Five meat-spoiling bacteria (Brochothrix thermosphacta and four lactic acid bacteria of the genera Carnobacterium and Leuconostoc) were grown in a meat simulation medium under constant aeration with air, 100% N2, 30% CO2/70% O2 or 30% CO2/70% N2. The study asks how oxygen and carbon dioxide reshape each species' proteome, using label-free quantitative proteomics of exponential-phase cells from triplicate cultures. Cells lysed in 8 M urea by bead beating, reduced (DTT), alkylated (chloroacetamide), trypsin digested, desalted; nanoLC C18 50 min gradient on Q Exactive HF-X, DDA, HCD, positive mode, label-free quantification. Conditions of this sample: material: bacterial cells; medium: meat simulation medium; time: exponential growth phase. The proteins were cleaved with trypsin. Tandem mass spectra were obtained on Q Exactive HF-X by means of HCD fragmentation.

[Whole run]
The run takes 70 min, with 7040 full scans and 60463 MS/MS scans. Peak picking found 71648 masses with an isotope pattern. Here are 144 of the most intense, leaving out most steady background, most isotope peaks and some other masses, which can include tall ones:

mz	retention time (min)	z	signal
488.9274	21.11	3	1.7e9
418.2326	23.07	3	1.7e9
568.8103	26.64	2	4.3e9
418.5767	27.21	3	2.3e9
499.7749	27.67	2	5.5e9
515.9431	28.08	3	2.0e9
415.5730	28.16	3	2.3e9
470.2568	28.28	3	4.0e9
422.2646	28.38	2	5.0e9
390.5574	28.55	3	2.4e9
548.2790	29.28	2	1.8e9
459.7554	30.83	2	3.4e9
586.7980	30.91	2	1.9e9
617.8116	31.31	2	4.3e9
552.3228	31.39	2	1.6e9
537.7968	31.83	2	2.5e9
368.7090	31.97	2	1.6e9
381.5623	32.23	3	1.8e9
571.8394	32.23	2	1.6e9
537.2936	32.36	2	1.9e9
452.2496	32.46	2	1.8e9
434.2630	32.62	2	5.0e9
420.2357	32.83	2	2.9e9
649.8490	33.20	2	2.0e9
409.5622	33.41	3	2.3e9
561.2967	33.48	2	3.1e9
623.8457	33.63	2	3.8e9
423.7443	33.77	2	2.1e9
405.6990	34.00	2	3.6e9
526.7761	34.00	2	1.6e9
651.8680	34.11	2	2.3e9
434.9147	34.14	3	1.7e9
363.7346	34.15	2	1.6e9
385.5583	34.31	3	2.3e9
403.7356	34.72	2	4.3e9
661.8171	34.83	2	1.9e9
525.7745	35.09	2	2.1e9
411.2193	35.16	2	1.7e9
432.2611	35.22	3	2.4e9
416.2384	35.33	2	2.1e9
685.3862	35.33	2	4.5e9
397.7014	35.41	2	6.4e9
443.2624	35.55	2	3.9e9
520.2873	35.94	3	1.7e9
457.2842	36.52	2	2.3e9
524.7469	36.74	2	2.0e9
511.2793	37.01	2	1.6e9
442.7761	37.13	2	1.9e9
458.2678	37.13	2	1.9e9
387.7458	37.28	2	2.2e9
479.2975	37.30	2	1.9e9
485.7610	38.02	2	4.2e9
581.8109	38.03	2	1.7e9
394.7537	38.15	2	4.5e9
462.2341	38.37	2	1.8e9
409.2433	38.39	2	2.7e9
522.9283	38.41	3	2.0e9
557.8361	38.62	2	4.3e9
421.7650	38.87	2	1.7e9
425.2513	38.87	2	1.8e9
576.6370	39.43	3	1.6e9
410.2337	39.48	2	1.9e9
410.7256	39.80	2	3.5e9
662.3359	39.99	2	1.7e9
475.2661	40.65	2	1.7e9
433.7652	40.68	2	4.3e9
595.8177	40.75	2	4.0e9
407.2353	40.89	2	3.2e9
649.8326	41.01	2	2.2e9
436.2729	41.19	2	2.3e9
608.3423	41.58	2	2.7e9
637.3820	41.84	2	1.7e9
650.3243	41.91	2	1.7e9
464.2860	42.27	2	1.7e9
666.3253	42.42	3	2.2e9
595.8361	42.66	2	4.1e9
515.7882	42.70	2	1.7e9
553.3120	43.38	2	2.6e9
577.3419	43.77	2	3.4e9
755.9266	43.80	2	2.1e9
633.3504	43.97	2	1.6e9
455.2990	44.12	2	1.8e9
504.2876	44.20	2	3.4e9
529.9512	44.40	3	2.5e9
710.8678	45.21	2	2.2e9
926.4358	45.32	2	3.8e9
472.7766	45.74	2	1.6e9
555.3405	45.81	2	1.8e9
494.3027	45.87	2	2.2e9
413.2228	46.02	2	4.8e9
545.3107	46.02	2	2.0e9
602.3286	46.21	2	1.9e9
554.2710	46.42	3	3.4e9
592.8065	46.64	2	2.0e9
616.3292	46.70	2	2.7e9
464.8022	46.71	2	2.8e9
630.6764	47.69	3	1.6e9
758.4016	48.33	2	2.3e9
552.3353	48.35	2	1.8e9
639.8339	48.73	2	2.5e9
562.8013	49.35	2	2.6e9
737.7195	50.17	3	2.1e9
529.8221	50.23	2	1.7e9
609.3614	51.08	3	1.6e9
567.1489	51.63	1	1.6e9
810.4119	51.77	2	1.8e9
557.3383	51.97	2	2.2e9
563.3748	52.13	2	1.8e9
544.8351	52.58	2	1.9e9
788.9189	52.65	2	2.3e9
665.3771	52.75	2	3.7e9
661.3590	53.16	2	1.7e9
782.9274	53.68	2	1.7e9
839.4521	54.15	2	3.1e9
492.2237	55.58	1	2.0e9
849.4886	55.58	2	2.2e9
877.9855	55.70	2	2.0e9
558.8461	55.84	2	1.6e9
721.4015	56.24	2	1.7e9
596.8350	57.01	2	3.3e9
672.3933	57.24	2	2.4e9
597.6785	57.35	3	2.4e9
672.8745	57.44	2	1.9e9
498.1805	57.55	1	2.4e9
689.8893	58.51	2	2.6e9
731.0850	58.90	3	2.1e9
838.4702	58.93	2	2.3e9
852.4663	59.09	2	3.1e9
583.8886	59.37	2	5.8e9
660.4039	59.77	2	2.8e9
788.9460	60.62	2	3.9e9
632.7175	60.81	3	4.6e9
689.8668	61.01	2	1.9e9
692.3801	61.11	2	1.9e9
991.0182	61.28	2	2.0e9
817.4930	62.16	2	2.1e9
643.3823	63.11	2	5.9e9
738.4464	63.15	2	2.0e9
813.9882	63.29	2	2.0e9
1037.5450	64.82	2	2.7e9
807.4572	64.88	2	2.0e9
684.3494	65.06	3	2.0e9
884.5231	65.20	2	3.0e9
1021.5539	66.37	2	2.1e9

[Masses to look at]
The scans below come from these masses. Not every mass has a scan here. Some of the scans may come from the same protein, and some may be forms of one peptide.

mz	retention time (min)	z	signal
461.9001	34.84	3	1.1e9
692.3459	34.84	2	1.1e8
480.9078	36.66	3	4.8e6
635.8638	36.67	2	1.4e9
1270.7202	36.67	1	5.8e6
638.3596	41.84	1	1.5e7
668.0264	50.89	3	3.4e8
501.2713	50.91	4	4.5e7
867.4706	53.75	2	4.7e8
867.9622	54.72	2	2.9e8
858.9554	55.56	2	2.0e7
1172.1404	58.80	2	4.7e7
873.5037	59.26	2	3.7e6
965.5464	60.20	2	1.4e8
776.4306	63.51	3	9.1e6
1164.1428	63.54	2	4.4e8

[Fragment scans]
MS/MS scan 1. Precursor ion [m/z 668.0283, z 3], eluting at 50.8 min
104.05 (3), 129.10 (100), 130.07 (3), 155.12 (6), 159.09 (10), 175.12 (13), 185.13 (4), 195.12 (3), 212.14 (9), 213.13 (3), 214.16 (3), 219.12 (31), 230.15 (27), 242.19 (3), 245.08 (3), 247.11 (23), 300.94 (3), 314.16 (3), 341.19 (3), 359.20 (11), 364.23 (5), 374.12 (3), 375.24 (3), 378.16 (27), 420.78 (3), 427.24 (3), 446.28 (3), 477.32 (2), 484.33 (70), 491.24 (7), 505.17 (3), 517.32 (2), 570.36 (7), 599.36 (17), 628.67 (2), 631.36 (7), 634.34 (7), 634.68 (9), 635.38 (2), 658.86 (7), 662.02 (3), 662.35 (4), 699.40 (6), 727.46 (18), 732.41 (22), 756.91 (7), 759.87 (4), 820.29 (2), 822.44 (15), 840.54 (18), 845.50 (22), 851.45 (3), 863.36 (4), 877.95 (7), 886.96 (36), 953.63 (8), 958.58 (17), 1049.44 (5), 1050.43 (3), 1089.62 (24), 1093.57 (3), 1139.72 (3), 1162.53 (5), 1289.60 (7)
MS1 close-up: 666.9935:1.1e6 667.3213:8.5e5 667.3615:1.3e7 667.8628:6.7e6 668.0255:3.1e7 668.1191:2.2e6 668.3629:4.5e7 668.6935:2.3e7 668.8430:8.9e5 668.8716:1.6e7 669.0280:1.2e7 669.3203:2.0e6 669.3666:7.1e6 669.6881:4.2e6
Identified fragments:
* 104.05 = M immonium
* 159.09 = W immonium
* 175.12 = y1
* 212.14 = b2-H2O
* 213.13 = b2-NH3
* 230.15 = b2
* 242.19 = LK internal
* 245.08 = DE internal
* 341.19 = b3-H2O
* 359.20 = b3
* 364.23 = y6²⁺
* 374.12 = DEE internal
* 420.78 = y7²⁺
* 477.32 = y8²⁺
* 484.33 = y4
* 505.17 = EMDE internal
* 570.36 = y9²⁺
* 599.36 = y5
* 634.34 = y15³⁺
* 634.68 = y15³⁺ M+1
* 662.02 = precursor-H2O³⁺
* 662.35 = precursor-NH3³⁺
* 699.40 = y11²⁺
* 727.46 = y6
* 756.91 = y12²⁺
* 759.87 = b12²⁺
* 822.44 = y13²⁺
* 840.54 = y7
* 863.36 = b7
* 877.95 = y14-H2O²⁺
* 886.96 = y14²⁺
* 953.63 = y8
* 1049.44 = b8
* 1139.72 = y9
* 1162.53 = b9
Plausible peptides:
1. TKEMDEEWLLKDPIVR, probability 99%

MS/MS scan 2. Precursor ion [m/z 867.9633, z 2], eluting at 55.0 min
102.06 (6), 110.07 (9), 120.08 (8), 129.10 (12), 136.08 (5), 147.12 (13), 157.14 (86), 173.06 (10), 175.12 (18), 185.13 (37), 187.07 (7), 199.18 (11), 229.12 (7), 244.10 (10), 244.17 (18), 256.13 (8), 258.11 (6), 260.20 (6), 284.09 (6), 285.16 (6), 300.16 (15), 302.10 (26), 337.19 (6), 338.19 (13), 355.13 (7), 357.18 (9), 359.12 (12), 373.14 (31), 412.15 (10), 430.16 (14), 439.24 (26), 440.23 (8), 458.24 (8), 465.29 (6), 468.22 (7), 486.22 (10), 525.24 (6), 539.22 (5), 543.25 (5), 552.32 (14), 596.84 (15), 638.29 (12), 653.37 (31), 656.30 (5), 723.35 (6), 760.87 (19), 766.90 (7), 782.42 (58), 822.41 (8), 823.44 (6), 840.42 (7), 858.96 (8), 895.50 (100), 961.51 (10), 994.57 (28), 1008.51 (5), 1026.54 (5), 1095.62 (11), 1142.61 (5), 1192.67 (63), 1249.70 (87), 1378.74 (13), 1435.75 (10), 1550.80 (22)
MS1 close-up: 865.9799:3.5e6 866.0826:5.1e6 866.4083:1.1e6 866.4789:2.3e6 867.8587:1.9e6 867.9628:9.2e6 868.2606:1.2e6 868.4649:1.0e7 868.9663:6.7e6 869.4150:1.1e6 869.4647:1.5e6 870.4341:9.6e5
Identified fragments:
* 102.06 = E immonium
* 136.08 = Y immonium
* 157.14 = a2
* 173.06 = N[Deamidated]G internal
* 175.12 = y1
* 185.13 = b2
* 187.07 = GE internal
* 229.12 = IN[Deamidated] internal
* 244.10 = GEG internal
* 256.13 = GPT internal
* 284.09 = N[Deamidated]GE-H2O internal
* 300.16 = b3
* 302.10 = N[Deamidated]GE internal
* 338.19 = y2
* 357.18 = b4
* 359.12 = N[Deamidated]GEG internal
* 439.24 = y3
* 468.22 = b5-H2O
* 486.22 = b5
* 525.24 = b6-H2O
* 543.25 = b6
* 552.32 = y4
* 596.84 = y10²⁺
* 653.37 = y5
* 723.35 = b8-H2O
* 766.90 = y14-H2O²⁺
* 782.42 = y6
* 822.41 = b9-H2O
* 823.44 = y15-H2O²⁺
* 840.42 = b9
* 858.96 = precursor-H2O²⁺
* 895.50 = y7
* 994.57 = y8
* 1095.62 = y9
* 1192.67 = y10
* 1249.70 = y11
* 1378.74 = y12
* 1435.75 = y13
* 1550.80 = y14
Plausible peptides:
1. AIN[Deamidated]GEGPTVIETLTYR, probability 99%

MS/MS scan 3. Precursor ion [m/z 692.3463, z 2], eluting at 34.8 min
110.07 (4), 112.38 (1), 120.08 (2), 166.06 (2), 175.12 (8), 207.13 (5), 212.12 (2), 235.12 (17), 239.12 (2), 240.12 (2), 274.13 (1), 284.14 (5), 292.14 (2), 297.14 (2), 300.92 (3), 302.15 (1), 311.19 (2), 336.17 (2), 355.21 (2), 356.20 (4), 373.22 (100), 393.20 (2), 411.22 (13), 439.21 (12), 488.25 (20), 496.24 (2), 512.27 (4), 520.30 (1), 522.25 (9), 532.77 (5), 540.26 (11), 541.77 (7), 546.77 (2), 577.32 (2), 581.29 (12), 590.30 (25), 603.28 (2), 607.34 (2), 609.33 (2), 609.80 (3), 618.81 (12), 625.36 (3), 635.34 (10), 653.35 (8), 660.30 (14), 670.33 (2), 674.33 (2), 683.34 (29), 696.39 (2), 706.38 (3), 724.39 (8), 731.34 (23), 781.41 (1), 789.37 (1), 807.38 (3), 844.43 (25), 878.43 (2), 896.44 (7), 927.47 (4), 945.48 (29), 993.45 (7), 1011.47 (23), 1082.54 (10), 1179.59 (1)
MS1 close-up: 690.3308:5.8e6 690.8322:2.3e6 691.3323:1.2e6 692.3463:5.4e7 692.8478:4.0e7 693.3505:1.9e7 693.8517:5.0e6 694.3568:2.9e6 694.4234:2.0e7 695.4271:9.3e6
Identified fragments:
* 110.07 = H immonium
* 120.08 = F immonium
* 175.12 = y1
* 207.13 = PH-CO internal
* 235.12 = PH internal
* 239.12 = HT internal
* 284.14 = b3-H2O
* 292.14 = GPH internal
* 302.15 = b3
* 336.17 = PHT internal
* 355.21 = y3-H2O
* 356.20 = y3-NH3
* 373.22 = y3
* 393.20 = GPHT internal
* 411.22 = a4
* 439.21 = b4
* 488.25 = y4
* 512.27 = a5
* 520.30 = PHTLA internal
* 522.25 = b5-H2O
* 532.77 = y10-H2O²⁺
* 540.26 = b5
* 541.77 = y10²⁺
* 577.32 = PHTLAG internal
* 581.29 = y11-H2O²⁺
* 590.30 = y11²⁺
* 603.28 = y5
* 609.80 = y12-H2O²⁺
* 618.81 = y12²⁺
* 625.36 = a6
* 635.34 = b6-H2O
* 653.35 = b6
* 660.30 = y6
* 683.34 = precursor-H2O²⁺
* 696.39 = a7
* 706.38 = b7-H2O
* 724.39 = b7
* 731.34 = y7
* 781.41 = b8
* 844.43 = y8
* 878.43 = b9-H2O
* 896.44 = b9
* 927.47 = y9-H2O
* 945.48 = y9
* 993.45 = b10-H2O
* 1011.47 = b10
* 1082.54 = y10
* 1179.59 = y11
Plausible peptides:
1. FGPHTLAGDDPTR, probability 99%

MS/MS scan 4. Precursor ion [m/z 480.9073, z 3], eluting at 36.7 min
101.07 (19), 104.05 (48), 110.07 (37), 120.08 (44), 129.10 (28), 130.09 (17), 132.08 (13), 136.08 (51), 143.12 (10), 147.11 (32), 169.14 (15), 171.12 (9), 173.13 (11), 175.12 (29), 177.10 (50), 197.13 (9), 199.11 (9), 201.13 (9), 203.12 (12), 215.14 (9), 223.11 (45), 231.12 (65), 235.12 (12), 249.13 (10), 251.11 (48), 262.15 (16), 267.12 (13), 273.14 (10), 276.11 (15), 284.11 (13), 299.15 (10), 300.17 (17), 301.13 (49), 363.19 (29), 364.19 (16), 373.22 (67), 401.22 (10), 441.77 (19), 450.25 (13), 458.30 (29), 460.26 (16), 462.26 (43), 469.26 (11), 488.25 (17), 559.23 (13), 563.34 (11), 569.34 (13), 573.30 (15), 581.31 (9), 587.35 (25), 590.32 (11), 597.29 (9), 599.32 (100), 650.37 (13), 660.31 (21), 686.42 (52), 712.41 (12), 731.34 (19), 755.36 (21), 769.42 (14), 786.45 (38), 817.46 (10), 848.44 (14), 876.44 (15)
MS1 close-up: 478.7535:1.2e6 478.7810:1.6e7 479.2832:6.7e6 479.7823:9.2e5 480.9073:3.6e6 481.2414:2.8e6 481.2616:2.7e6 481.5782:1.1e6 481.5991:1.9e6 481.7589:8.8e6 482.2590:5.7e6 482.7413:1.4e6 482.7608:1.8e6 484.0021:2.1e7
Identified fragments:
* 110.07 = H immonium
* 120.08 = F immonium
* 175.12 = y1
* 177.10 = a2
* 299.15 = b5²⁺
* 373.22 = y3
* 488.25 = y4
* 597.29 = b5
* 660.31 = y6
* 731.34 = y7
Plausible peptides:
1. FGPH[Carbamidomethyl]TLAGDDPTR, probability 40%
2. [Carbamidomethyl]-FGPHTLAGDDPTR, probability 30%
Localization is not certain.

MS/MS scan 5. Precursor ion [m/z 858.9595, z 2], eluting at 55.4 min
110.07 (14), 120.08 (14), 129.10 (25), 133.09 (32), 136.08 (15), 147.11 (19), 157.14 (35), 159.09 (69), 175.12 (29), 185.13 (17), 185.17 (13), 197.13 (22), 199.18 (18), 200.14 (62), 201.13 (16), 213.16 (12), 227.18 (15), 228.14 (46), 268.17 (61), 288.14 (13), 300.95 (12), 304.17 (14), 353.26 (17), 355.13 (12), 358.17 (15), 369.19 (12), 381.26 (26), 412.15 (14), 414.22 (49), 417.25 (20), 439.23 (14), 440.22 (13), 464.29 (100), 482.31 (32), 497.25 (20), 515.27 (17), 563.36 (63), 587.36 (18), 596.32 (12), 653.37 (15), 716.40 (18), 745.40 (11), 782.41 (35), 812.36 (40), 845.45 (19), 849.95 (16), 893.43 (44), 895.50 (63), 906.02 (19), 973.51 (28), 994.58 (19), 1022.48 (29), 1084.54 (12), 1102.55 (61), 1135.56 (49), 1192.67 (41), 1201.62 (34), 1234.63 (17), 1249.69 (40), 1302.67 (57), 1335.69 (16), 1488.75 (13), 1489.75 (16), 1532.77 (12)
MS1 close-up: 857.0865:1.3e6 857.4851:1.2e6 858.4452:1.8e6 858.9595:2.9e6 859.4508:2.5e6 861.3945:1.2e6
Identified fragments:
* 136.08 = Y immonium
* 157.14 = a2
* 175.12 = y1
* 185.13 = b2
* 439.23 = y3
* 653.37 = y5
* 782.41 = y6
* 849.95 = precursor-H2O²⁺
* 895.50 = y7
* 994.58 = y8
* 1192.67 = y10
* 1249.69 = y11
* 1532.77 = y14
Plausible peptides:
1. AIN[Ammonia-loss]GEGPTVIETLTYR, probability 40%

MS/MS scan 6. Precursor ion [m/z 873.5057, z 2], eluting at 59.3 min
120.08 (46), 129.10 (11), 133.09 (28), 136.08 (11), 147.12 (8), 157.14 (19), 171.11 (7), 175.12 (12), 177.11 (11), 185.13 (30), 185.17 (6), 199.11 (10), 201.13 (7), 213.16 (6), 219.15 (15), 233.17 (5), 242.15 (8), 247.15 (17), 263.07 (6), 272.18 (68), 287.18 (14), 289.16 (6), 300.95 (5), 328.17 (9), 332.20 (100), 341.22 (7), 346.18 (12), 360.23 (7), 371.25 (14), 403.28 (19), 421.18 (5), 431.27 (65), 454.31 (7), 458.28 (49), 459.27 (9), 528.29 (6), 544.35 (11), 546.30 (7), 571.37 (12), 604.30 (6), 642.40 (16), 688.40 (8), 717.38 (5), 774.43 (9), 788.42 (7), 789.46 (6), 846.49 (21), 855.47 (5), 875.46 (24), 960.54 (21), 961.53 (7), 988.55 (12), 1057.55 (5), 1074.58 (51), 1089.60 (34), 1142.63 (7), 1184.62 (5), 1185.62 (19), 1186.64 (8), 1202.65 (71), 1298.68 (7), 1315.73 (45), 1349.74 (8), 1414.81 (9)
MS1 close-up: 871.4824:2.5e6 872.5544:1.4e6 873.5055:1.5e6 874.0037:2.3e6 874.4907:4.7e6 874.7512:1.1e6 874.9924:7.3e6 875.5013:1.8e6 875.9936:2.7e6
Identified fragments:
* 120.08 = F immonium
* 157.14 = a2
* 175.12 = y1
* 185.13 = b2
* 185.17 = VI-CO internal
* 201.13 = IS internal
* 213.16 = VI internal
* 219.15 = FV-CO internal
* 242.15 = IQ internal
* 247.15 = FV internal
* 272.18 = y2
* 332.20 = b3
* 341.22 = VIQ internal
* 360.23 = IFV internal
* 371.25 = y3
* 403.28 = a4
* 431.27 = b4
* 458.28 = y4
* 544.35 = b5
* 571.37 = y5
* 642.40 = y6
* 789.46 = y7
* 846.49 = y8
* 960.54 = y9
* 1057.55 = y10-NH3
* 1074.58 = y10
* 1184.62 = y11-H2O
* 1185.62 = y11-NH3
* 1202.65 = y11
* 1315.73 = y12
* 1414.81 = y13
Plausible peptides:
1. AIFVIQNNGFAISVPR, probability 99%

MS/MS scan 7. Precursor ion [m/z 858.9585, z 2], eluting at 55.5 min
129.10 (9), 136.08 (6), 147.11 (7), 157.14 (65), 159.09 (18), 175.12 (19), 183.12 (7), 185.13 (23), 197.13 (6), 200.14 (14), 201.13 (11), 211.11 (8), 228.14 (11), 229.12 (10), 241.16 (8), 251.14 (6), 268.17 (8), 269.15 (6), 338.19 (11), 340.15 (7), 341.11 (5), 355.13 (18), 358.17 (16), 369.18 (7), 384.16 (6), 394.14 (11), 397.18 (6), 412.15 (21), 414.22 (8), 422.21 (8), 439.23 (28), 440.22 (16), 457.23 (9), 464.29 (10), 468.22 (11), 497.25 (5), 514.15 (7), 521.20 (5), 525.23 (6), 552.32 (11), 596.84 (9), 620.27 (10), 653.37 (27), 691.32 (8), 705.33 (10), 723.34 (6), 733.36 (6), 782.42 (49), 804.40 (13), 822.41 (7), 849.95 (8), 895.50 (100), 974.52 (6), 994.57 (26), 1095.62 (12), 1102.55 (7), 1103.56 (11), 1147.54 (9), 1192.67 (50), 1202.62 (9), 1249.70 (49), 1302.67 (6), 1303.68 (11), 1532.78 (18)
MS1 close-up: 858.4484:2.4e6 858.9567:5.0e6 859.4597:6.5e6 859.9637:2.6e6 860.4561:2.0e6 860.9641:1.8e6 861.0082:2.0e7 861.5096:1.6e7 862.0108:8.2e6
Relative to scan 2, the neutral mass is about 18.01 Da lighter. Recurring here: scan 2's y5, y6, y7, y8, y9, y10, y10²⁺ and y11. Moved by the same mass: scan 2's b5 to 468.22, b6 to 525.23, b9 to 822.41, y14 to 1532.78.
Identified fragments:
* 136.08 = Y immonium
* 157.14 = a2
* 175.12 = y1
* 183.12 = IN[Ammonia-loss]-CO internal
* 185.13 = b2
* 201.13 = TV internal
* 211.11 = IN[Ammonia-loss] internal
* 338.19 = y2
* 341.11 = N[Ammonia-loss]GEG internal
* 397.18 = IN[Ammonia-loss]GE internal
* 422.21 = y3-NH3
* 439.23 = y3
* 440.22 = a5
* 468.22 = b5
* 497.25 = a6
* 525.23 = b6
* 552.32 = y4
* 596.84 = y10²⁺
* 653.37 = y5
* 705.33 = b8-H2O
* 723.34 = b8
* 782.42 = y6
* 804.40 = b9-H2O
* 822.41 = b9
* 849.95 = precursor-H2O²⁺
* 895.50 = y7
* 994.57 = y8
* 1095.62 = y9
* 1192.67 = y10
* 1249.70 = y11
* 1532.78 = y14
Plausible peptides:
1. AIN[Ammonia-loss]GEGPTVIETLTYR, probability 70%

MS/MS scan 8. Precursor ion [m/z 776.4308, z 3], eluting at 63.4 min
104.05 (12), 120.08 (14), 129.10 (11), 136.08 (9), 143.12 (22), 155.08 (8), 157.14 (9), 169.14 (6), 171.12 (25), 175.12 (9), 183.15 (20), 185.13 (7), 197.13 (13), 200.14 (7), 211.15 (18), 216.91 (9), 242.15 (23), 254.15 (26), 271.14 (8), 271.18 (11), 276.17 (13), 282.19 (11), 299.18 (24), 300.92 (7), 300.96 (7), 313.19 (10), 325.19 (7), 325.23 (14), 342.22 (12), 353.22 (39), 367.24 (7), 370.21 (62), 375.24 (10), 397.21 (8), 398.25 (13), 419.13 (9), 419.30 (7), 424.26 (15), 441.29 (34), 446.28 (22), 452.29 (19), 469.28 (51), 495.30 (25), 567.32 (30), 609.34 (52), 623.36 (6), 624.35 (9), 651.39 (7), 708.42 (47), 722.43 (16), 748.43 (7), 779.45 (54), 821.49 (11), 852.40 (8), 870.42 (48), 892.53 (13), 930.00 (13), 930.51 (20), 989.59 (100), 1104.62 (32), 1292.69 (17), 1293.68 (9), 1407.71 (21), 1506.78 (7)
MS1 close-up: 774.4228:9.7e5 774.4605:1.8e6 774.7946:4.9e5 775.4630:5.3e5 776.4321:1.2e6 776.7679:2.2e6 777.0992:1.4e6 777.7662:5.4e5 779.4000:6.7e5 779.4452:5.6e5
Identified fragments:
* 104.05 = M immonium
* 136.08 = Y immonium
* 143.12 = a2
* 155.08 = PG internal
* 157.14 = LA-CO internal
* 169.14 = VP-CO internal
* 171.12 = b2
* 175.12 = y1
* 183.15 = PL-CO internal
* 185.13 = LA internal
* 197.13 = VP internal
* 211.15 = PL internal
* 242.15 = b3
* 254.15 = GVP internal
* 276.17 = y2
* 282.19 = PLA internal
* 299.18 = VAAG internal
* 313.19 = b4
* 325.19 = AGVP internal
* 342.22 = a5
* 353.22 = VPGV internal
* 370.21 = b5
* 375.24 = y3
* 397.21 = DPLA internal
* 419.13 = DGMD internal
* 441.29 = a6
* 446.28 = y4
* 452.29 = PGVVV internal
* 469.28 = b6
* 495.30 = y9²⁺
* 567.32 = PGVVVD internal
* 609.34 = y5
* 623.36 = b8
* 708.42 = y6
* 722.43 = b9
* 779.45 = y7
* 821.49 = b10
* 892.53 = y8
* 930.00 = y18²⁺
* 930.51 = y18²⁺ M+1
* 989.59 = y9
* 1104.62 = y10
* 1292.69 = y12
* 1407.71 = y13
* 1506.78 = y14
Plausible peptides:
1. AVAAGVPGVVVDGMDPLAVYAVTR, probability 99%

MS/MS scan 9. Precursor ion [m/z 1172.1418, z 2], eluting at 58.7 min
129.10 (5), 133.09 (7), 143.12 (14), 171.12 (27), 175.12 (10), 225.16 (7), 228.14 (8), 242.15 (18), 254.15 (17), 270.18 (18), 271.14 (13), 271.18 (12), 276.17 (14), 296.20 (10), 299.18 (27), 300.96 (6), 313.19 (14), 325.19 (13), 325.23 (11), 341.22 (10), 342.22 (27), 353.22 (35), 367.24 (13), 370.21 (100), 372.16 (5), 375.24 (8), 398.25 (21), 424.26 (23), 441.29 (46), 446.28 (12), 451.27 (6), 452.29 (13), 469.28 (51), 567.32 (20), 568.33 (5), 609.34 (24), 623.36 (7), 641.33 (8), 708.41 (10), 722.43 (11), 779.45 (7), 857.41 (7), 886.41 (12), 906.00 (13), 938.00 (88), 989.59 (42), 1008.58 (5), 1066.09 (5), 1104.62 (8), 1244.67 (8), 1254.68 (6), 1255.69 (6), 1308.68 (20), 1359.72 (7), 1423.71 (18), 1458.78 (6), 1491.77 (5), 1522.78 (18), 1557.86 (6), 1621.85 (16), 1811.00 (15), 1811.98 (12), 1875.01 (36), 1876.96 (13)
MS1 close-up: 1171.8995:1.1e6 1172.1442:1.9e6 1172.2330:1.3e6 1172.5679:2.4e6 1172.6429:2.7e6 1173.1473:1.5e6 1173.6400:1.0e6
Against scan 8, this peptide measures about 16.00 Da heavier. Shared peaks include that scan's y2, y3, y4, y5, y6, y7, y9 and y10. Shifted by that mass, divided by the ion's charge: scan 8's y12 to 1308.68, y13 to 1423.71, y14 to 1522.78, y18²⁺ to 938.00.
Identified fragments:
* 143.12 = a2
* 171.12 = b2
* 175.12 = y1
* 228.14 = AGV internal
* 242.15 = b3
* 254.15 = GVP internal
* 276.17 = y2
* 299.18 = VAAG internal
* 313.19 = b4
* 325.19 = AGVP internal
* 342.22 = a5
* 353.22 = VPGV internal
* 370.21 = b5
* 375.24 = y3
* 441.29 = a6
* 446.28 = y4
* 451.27 = b6-H2O
* 452.29 = PGVVV internal
* 469.28 = b6
* 567.32 = PGVVVD internal
* 609.34 = y5
* 623.36 = b8
* 708.41 = y6
* 722.43 = b9
* 779.45 = y7
* 906.00 = y18-CH4SO²⁺
* 938.00 = y18²⁺
* 989.59 = y9
* 1104.62 = y10
* 1308.68 = y12
* 1423.71 = y13
* 1458.78 = y14-CH4SO
* 1522.78 = y14
* 1621.85 = y15
* 1811.00 = y18-CH4SO
* 1875.01 = y18
Plausible peptides:
1. AVAAGVPGVVVDGM[Oxidation]DPLAVYAVTR, probability 99%

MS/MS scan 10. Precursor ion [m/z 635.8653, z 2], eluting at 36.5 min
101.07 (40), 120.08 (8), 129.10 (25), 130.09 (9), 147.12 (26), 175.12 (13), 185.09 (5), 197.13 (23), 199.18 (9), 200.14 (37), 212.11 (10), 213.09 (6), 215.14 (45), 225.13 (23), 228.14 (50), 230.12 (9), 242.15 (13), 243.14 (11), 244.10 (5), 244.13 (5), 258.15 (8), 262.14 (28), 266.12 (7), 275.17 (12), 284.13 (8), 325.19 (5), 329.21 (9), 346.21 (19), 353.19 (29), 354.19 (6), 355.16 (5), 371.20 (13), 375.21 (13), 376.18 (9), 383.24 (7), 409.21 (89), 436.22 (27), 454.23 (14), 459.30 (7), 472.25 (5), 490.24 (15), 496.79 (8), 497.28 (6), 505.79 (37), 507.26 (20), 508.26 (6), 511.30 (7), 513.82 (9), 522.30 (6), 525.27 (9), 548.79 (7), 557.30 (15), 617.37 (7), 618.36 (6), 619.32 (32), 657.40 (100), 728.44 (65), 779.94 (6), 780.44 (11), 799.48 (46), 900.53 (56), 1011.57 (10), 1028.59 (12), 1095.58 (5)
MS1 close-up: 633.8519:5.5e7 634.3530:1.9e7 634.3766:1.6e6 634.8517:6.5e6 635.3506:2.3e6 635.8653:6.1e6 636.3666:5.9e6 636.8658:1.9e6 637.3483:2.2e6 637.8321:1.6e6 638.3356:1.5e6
Identified fragments:
* 101.07 = Q immonium
* 129.10 = y1-H2O
* 130.09 = y1-NH3
* 147.12 = y1
* 212.11 = QT-H2O internal
* 215.14 = a2
* 225.13 = b2-H2O
* 230.12 = QT internal
* 242.15 = LQ internal
* 243.14 = b2
* 244.13 = TAA internal
* 258.15 = y2-NH3
* 275.17 = y2
* 329.21 = y6²⁺
* 346.21 = y3
* 353.19 = b3-H2O
* 371.20 = b3
* 383.24 = APTL internal
* 459.30 = y4
* 472.25 = b4
* 505.79 = y10-H2O²⁺
* 511.30 = PTLAQ internal
* 525.27 = b5-H2O
* 657.40 = y6
* 728.44 = y7
* 799.48 = y8
* 900.53 = y9
* 1011.57 = y10-NH3
* 1028.59 = y10
Plausible peptides:
1. ELQTAAPTLAQK, probability 99%

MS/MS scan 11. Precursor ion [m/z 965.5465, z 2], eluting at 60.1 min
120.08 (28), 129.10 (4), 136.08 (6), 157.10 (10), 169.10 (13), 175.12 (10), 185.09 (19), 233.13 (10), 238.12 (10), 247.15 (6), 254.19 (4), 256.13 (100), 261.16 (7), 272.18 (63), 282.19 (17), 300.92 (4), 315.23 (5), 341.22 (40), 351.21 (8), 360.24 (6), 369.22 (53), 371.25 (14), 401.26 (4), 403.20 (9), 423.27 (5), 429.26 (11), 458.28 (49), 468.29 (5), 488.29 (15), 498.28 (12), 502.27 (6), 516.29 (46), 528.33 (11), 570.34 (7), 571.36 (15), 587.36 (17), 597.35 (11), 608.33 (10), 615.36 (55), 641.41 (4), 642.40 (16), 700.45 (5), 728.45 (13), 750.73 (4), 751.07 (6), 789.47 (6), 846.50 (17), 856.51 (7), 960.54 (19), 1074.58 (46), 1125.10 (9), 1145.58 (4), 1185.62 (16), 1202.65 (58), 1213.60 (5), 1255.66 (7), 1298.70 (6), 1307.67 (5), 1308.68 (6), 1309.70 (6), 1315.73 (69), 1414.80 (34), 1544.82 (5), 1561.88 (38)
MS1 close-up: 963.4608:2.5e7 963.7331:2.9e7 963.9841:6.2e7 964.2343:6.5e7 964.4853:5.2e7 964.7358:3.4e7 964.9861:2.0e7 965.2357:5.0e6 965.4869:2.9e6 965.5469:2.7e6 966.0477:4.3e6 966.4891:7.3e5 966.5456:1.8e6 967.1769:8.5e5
Relative to scan 6, the neutral mass is about 184.08 Da heavier. Shared peaks include scan 6's y6, y7, y8, y9, y10, y11, y12 and y13. Moved by the same mass: scan 6's b2 to 369.22 (b4 here), b3 to 516.29 (b5 here), b4 to 615.36 (b6 here), b5 to 728.45 (b7 here).
Identified fragments:
* 120.08 = F immonium
* 157.10 = a2
* 169.10 = PA internal
* 175.12 = y1
* 185.09 = b2
* 238.12 = b3-H2O
* 247.15 = FV internal
* 256.13 = b3
* 261.16 = IF internal
* 272.18 = y2
* 282.19 = PAI internal
* 341.22 = a4
* 351.21 = b4-H2O
* 360.24 = IFV internal
* 369.22 = b4
* 371.25 = y3
* 429.26 = PAIF internal
* 458.28 = y4
* 488.29 = a5
* 498.28 = b5-H2O
* 516.29 = b5
* 528.33 = PAIFV internal
* 571.36 = y5
* 587.36 = a6
* 597.35 = b6-H2O
* 615.36 = b6
* 641.41 = PAIFVI internal
* 642.40 = y6
* 700.45 = a7
* 728.45 = b7
* 789.47 = y7
* 846.50 = y8
* 856.51 = b8
* 960.54 = y9
* 1074.58 = y10
* 1185.62 = y11-NH3
* 1202.65 = y11
* 1298.70 = y12-NH3
* 1315.73 = y12
* 1414.80 = y13
* 1561.88 = y14
Plausible peptides:
1. SPAIFVIQNNGFAISVPR, probability 99%

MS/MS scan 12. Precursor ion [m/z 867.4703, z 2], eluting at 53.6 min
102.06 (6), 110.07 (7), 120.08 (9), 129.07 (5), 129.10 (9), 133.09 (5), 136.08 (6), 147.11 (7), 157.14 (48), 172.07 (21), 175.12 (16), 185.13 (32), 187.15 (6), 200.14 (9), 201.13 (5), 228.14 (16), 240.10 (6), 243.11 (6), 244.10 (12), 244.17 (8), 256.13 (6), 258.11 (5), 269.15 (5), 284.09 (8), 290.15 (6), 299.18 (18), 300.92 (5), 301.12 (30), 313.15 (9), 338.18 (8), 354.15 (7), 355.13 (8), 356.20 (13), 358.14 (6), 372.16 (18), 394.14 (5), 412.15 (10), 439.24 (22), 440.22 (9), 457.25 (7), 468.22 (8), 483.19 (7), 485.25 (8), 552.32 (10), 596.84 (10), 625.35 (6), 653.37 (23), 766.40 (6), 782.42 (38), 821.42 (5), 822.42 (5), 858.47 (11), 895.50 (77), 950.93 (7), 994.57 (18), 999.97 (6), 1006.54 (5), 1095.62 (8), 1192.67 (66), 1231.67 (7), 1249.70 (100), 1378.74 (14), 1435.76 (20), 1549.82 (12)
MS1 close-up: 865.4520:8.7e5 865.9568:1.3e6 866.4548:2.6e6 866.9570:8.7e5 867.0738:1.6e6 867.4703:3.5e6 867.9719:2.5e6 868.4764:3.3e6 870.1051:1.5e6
Against scan 2, the neutral mass is about 0.99 Da lighter. Shared peaks include scan 2's y7, y8, y9, y10, y10²⁺, y11, y12 and y13. Shifted by that mass: that scan's b3 to 299.18, b4 to 356.20, b5 to 485.25, y14 to 1549.82.
Identified fragments:
* 102.06 = E immonium
* 136.08 = Y immonium
* 157.14 = a2
* 172.07 = NG internal
* 175.12 = y1
* 185.13 = b2
* 200.14 = IN-CO internal
* 201.13 = TV internal
* 228.14 = IN internal
* 244.10 = GEG internal
* 256.13 = GPT internal
* 299.18 = b3
* 301.12 = NGE internal
* 338.18 = y2
* 356.20 = b4
* 439.24 = y3
* 457.25 = a5
* 468.22 = b5-NH3
* 485.25 = b5
* 552.32 = y4
* 596.84 = y10²⁺
* 625.35 = y11²⁺
* 653.37 = y5
* 766.40 = y14-H2O²⁺
* 782.42 = y6
* 821.42 = b9-H2O
* 822.42 = b9-NH3
* 858.47 = precursor-H2O²⁺
* 895.50 = y7
* 994.57 = y8
* 1095.62 = y9
* 1192.67 = y10
* 1249.70 = y11
* 1378.74 = y12
* 1435.76 = y13
* 1549.82 = y14
Plausible peptides:
1. AINGEGPTVIETLTYR, probability 99%

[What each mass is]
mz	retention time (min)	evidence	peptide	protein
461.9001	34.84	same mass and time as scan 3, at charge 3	FGPHTLAGDDPTR	pdhA
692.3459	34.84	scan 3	FGPHTLAGDDPTR	pdhA
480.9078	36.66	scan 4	FGPH[Carbamidomethyl]TLAGDDPTR (only a guess)	pdhA, if the peptide is right
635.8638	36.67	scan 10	ELQTAAPTLAQK	pdhA
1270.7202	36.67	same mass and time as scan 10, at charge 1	ELQTAAPTLAQK	pdhA
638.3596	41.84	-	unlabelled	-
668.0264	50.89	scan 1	TKEMDEEWLLKDPIVR	pdhA
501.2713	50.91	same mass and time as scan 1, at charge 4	TKEMDEEWLLKDPIVR	pdhA
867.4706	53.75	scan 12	AINGEGPTVIETLTYR	pdhA
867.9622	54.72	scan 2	AIN[Deamidated]GEGPTVIETLTYR	pdhA
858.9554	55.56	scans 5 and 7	AIN[Ammonia-loss]GEGPTVIETLTYR (uncertain)	pdhA, if the peptide is right
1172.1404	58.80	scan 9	AVAAGVPGVVVDGM[Oxidation]DPLAVYAVTR	pdhA
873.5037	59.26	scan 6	AIFVIQNNGFAISVPR	pdhA
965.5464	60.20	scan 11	SPAIFVIQNNGFAISVPR	pdhA
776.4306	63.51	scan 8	AVAAGVPGVVVDGMDPLAVYAVTR	pdhA
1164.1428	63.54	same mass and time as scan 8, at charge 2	AVAAGVPGVVVDGMDPLAVYAVTR	pdhA

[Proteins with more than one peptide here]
- Scans 1, 2, 3, 6, 8, 9, 10, 11 and 12: 7 peptides of Pyruvate dehydrogenase E1 component subunit alpha (pdhA, A0A1D2LH44). These scans cover residues 196-249, 255-283 and 286-301 of its 371 residues. Scans 4, 5 and 7 may belong here too.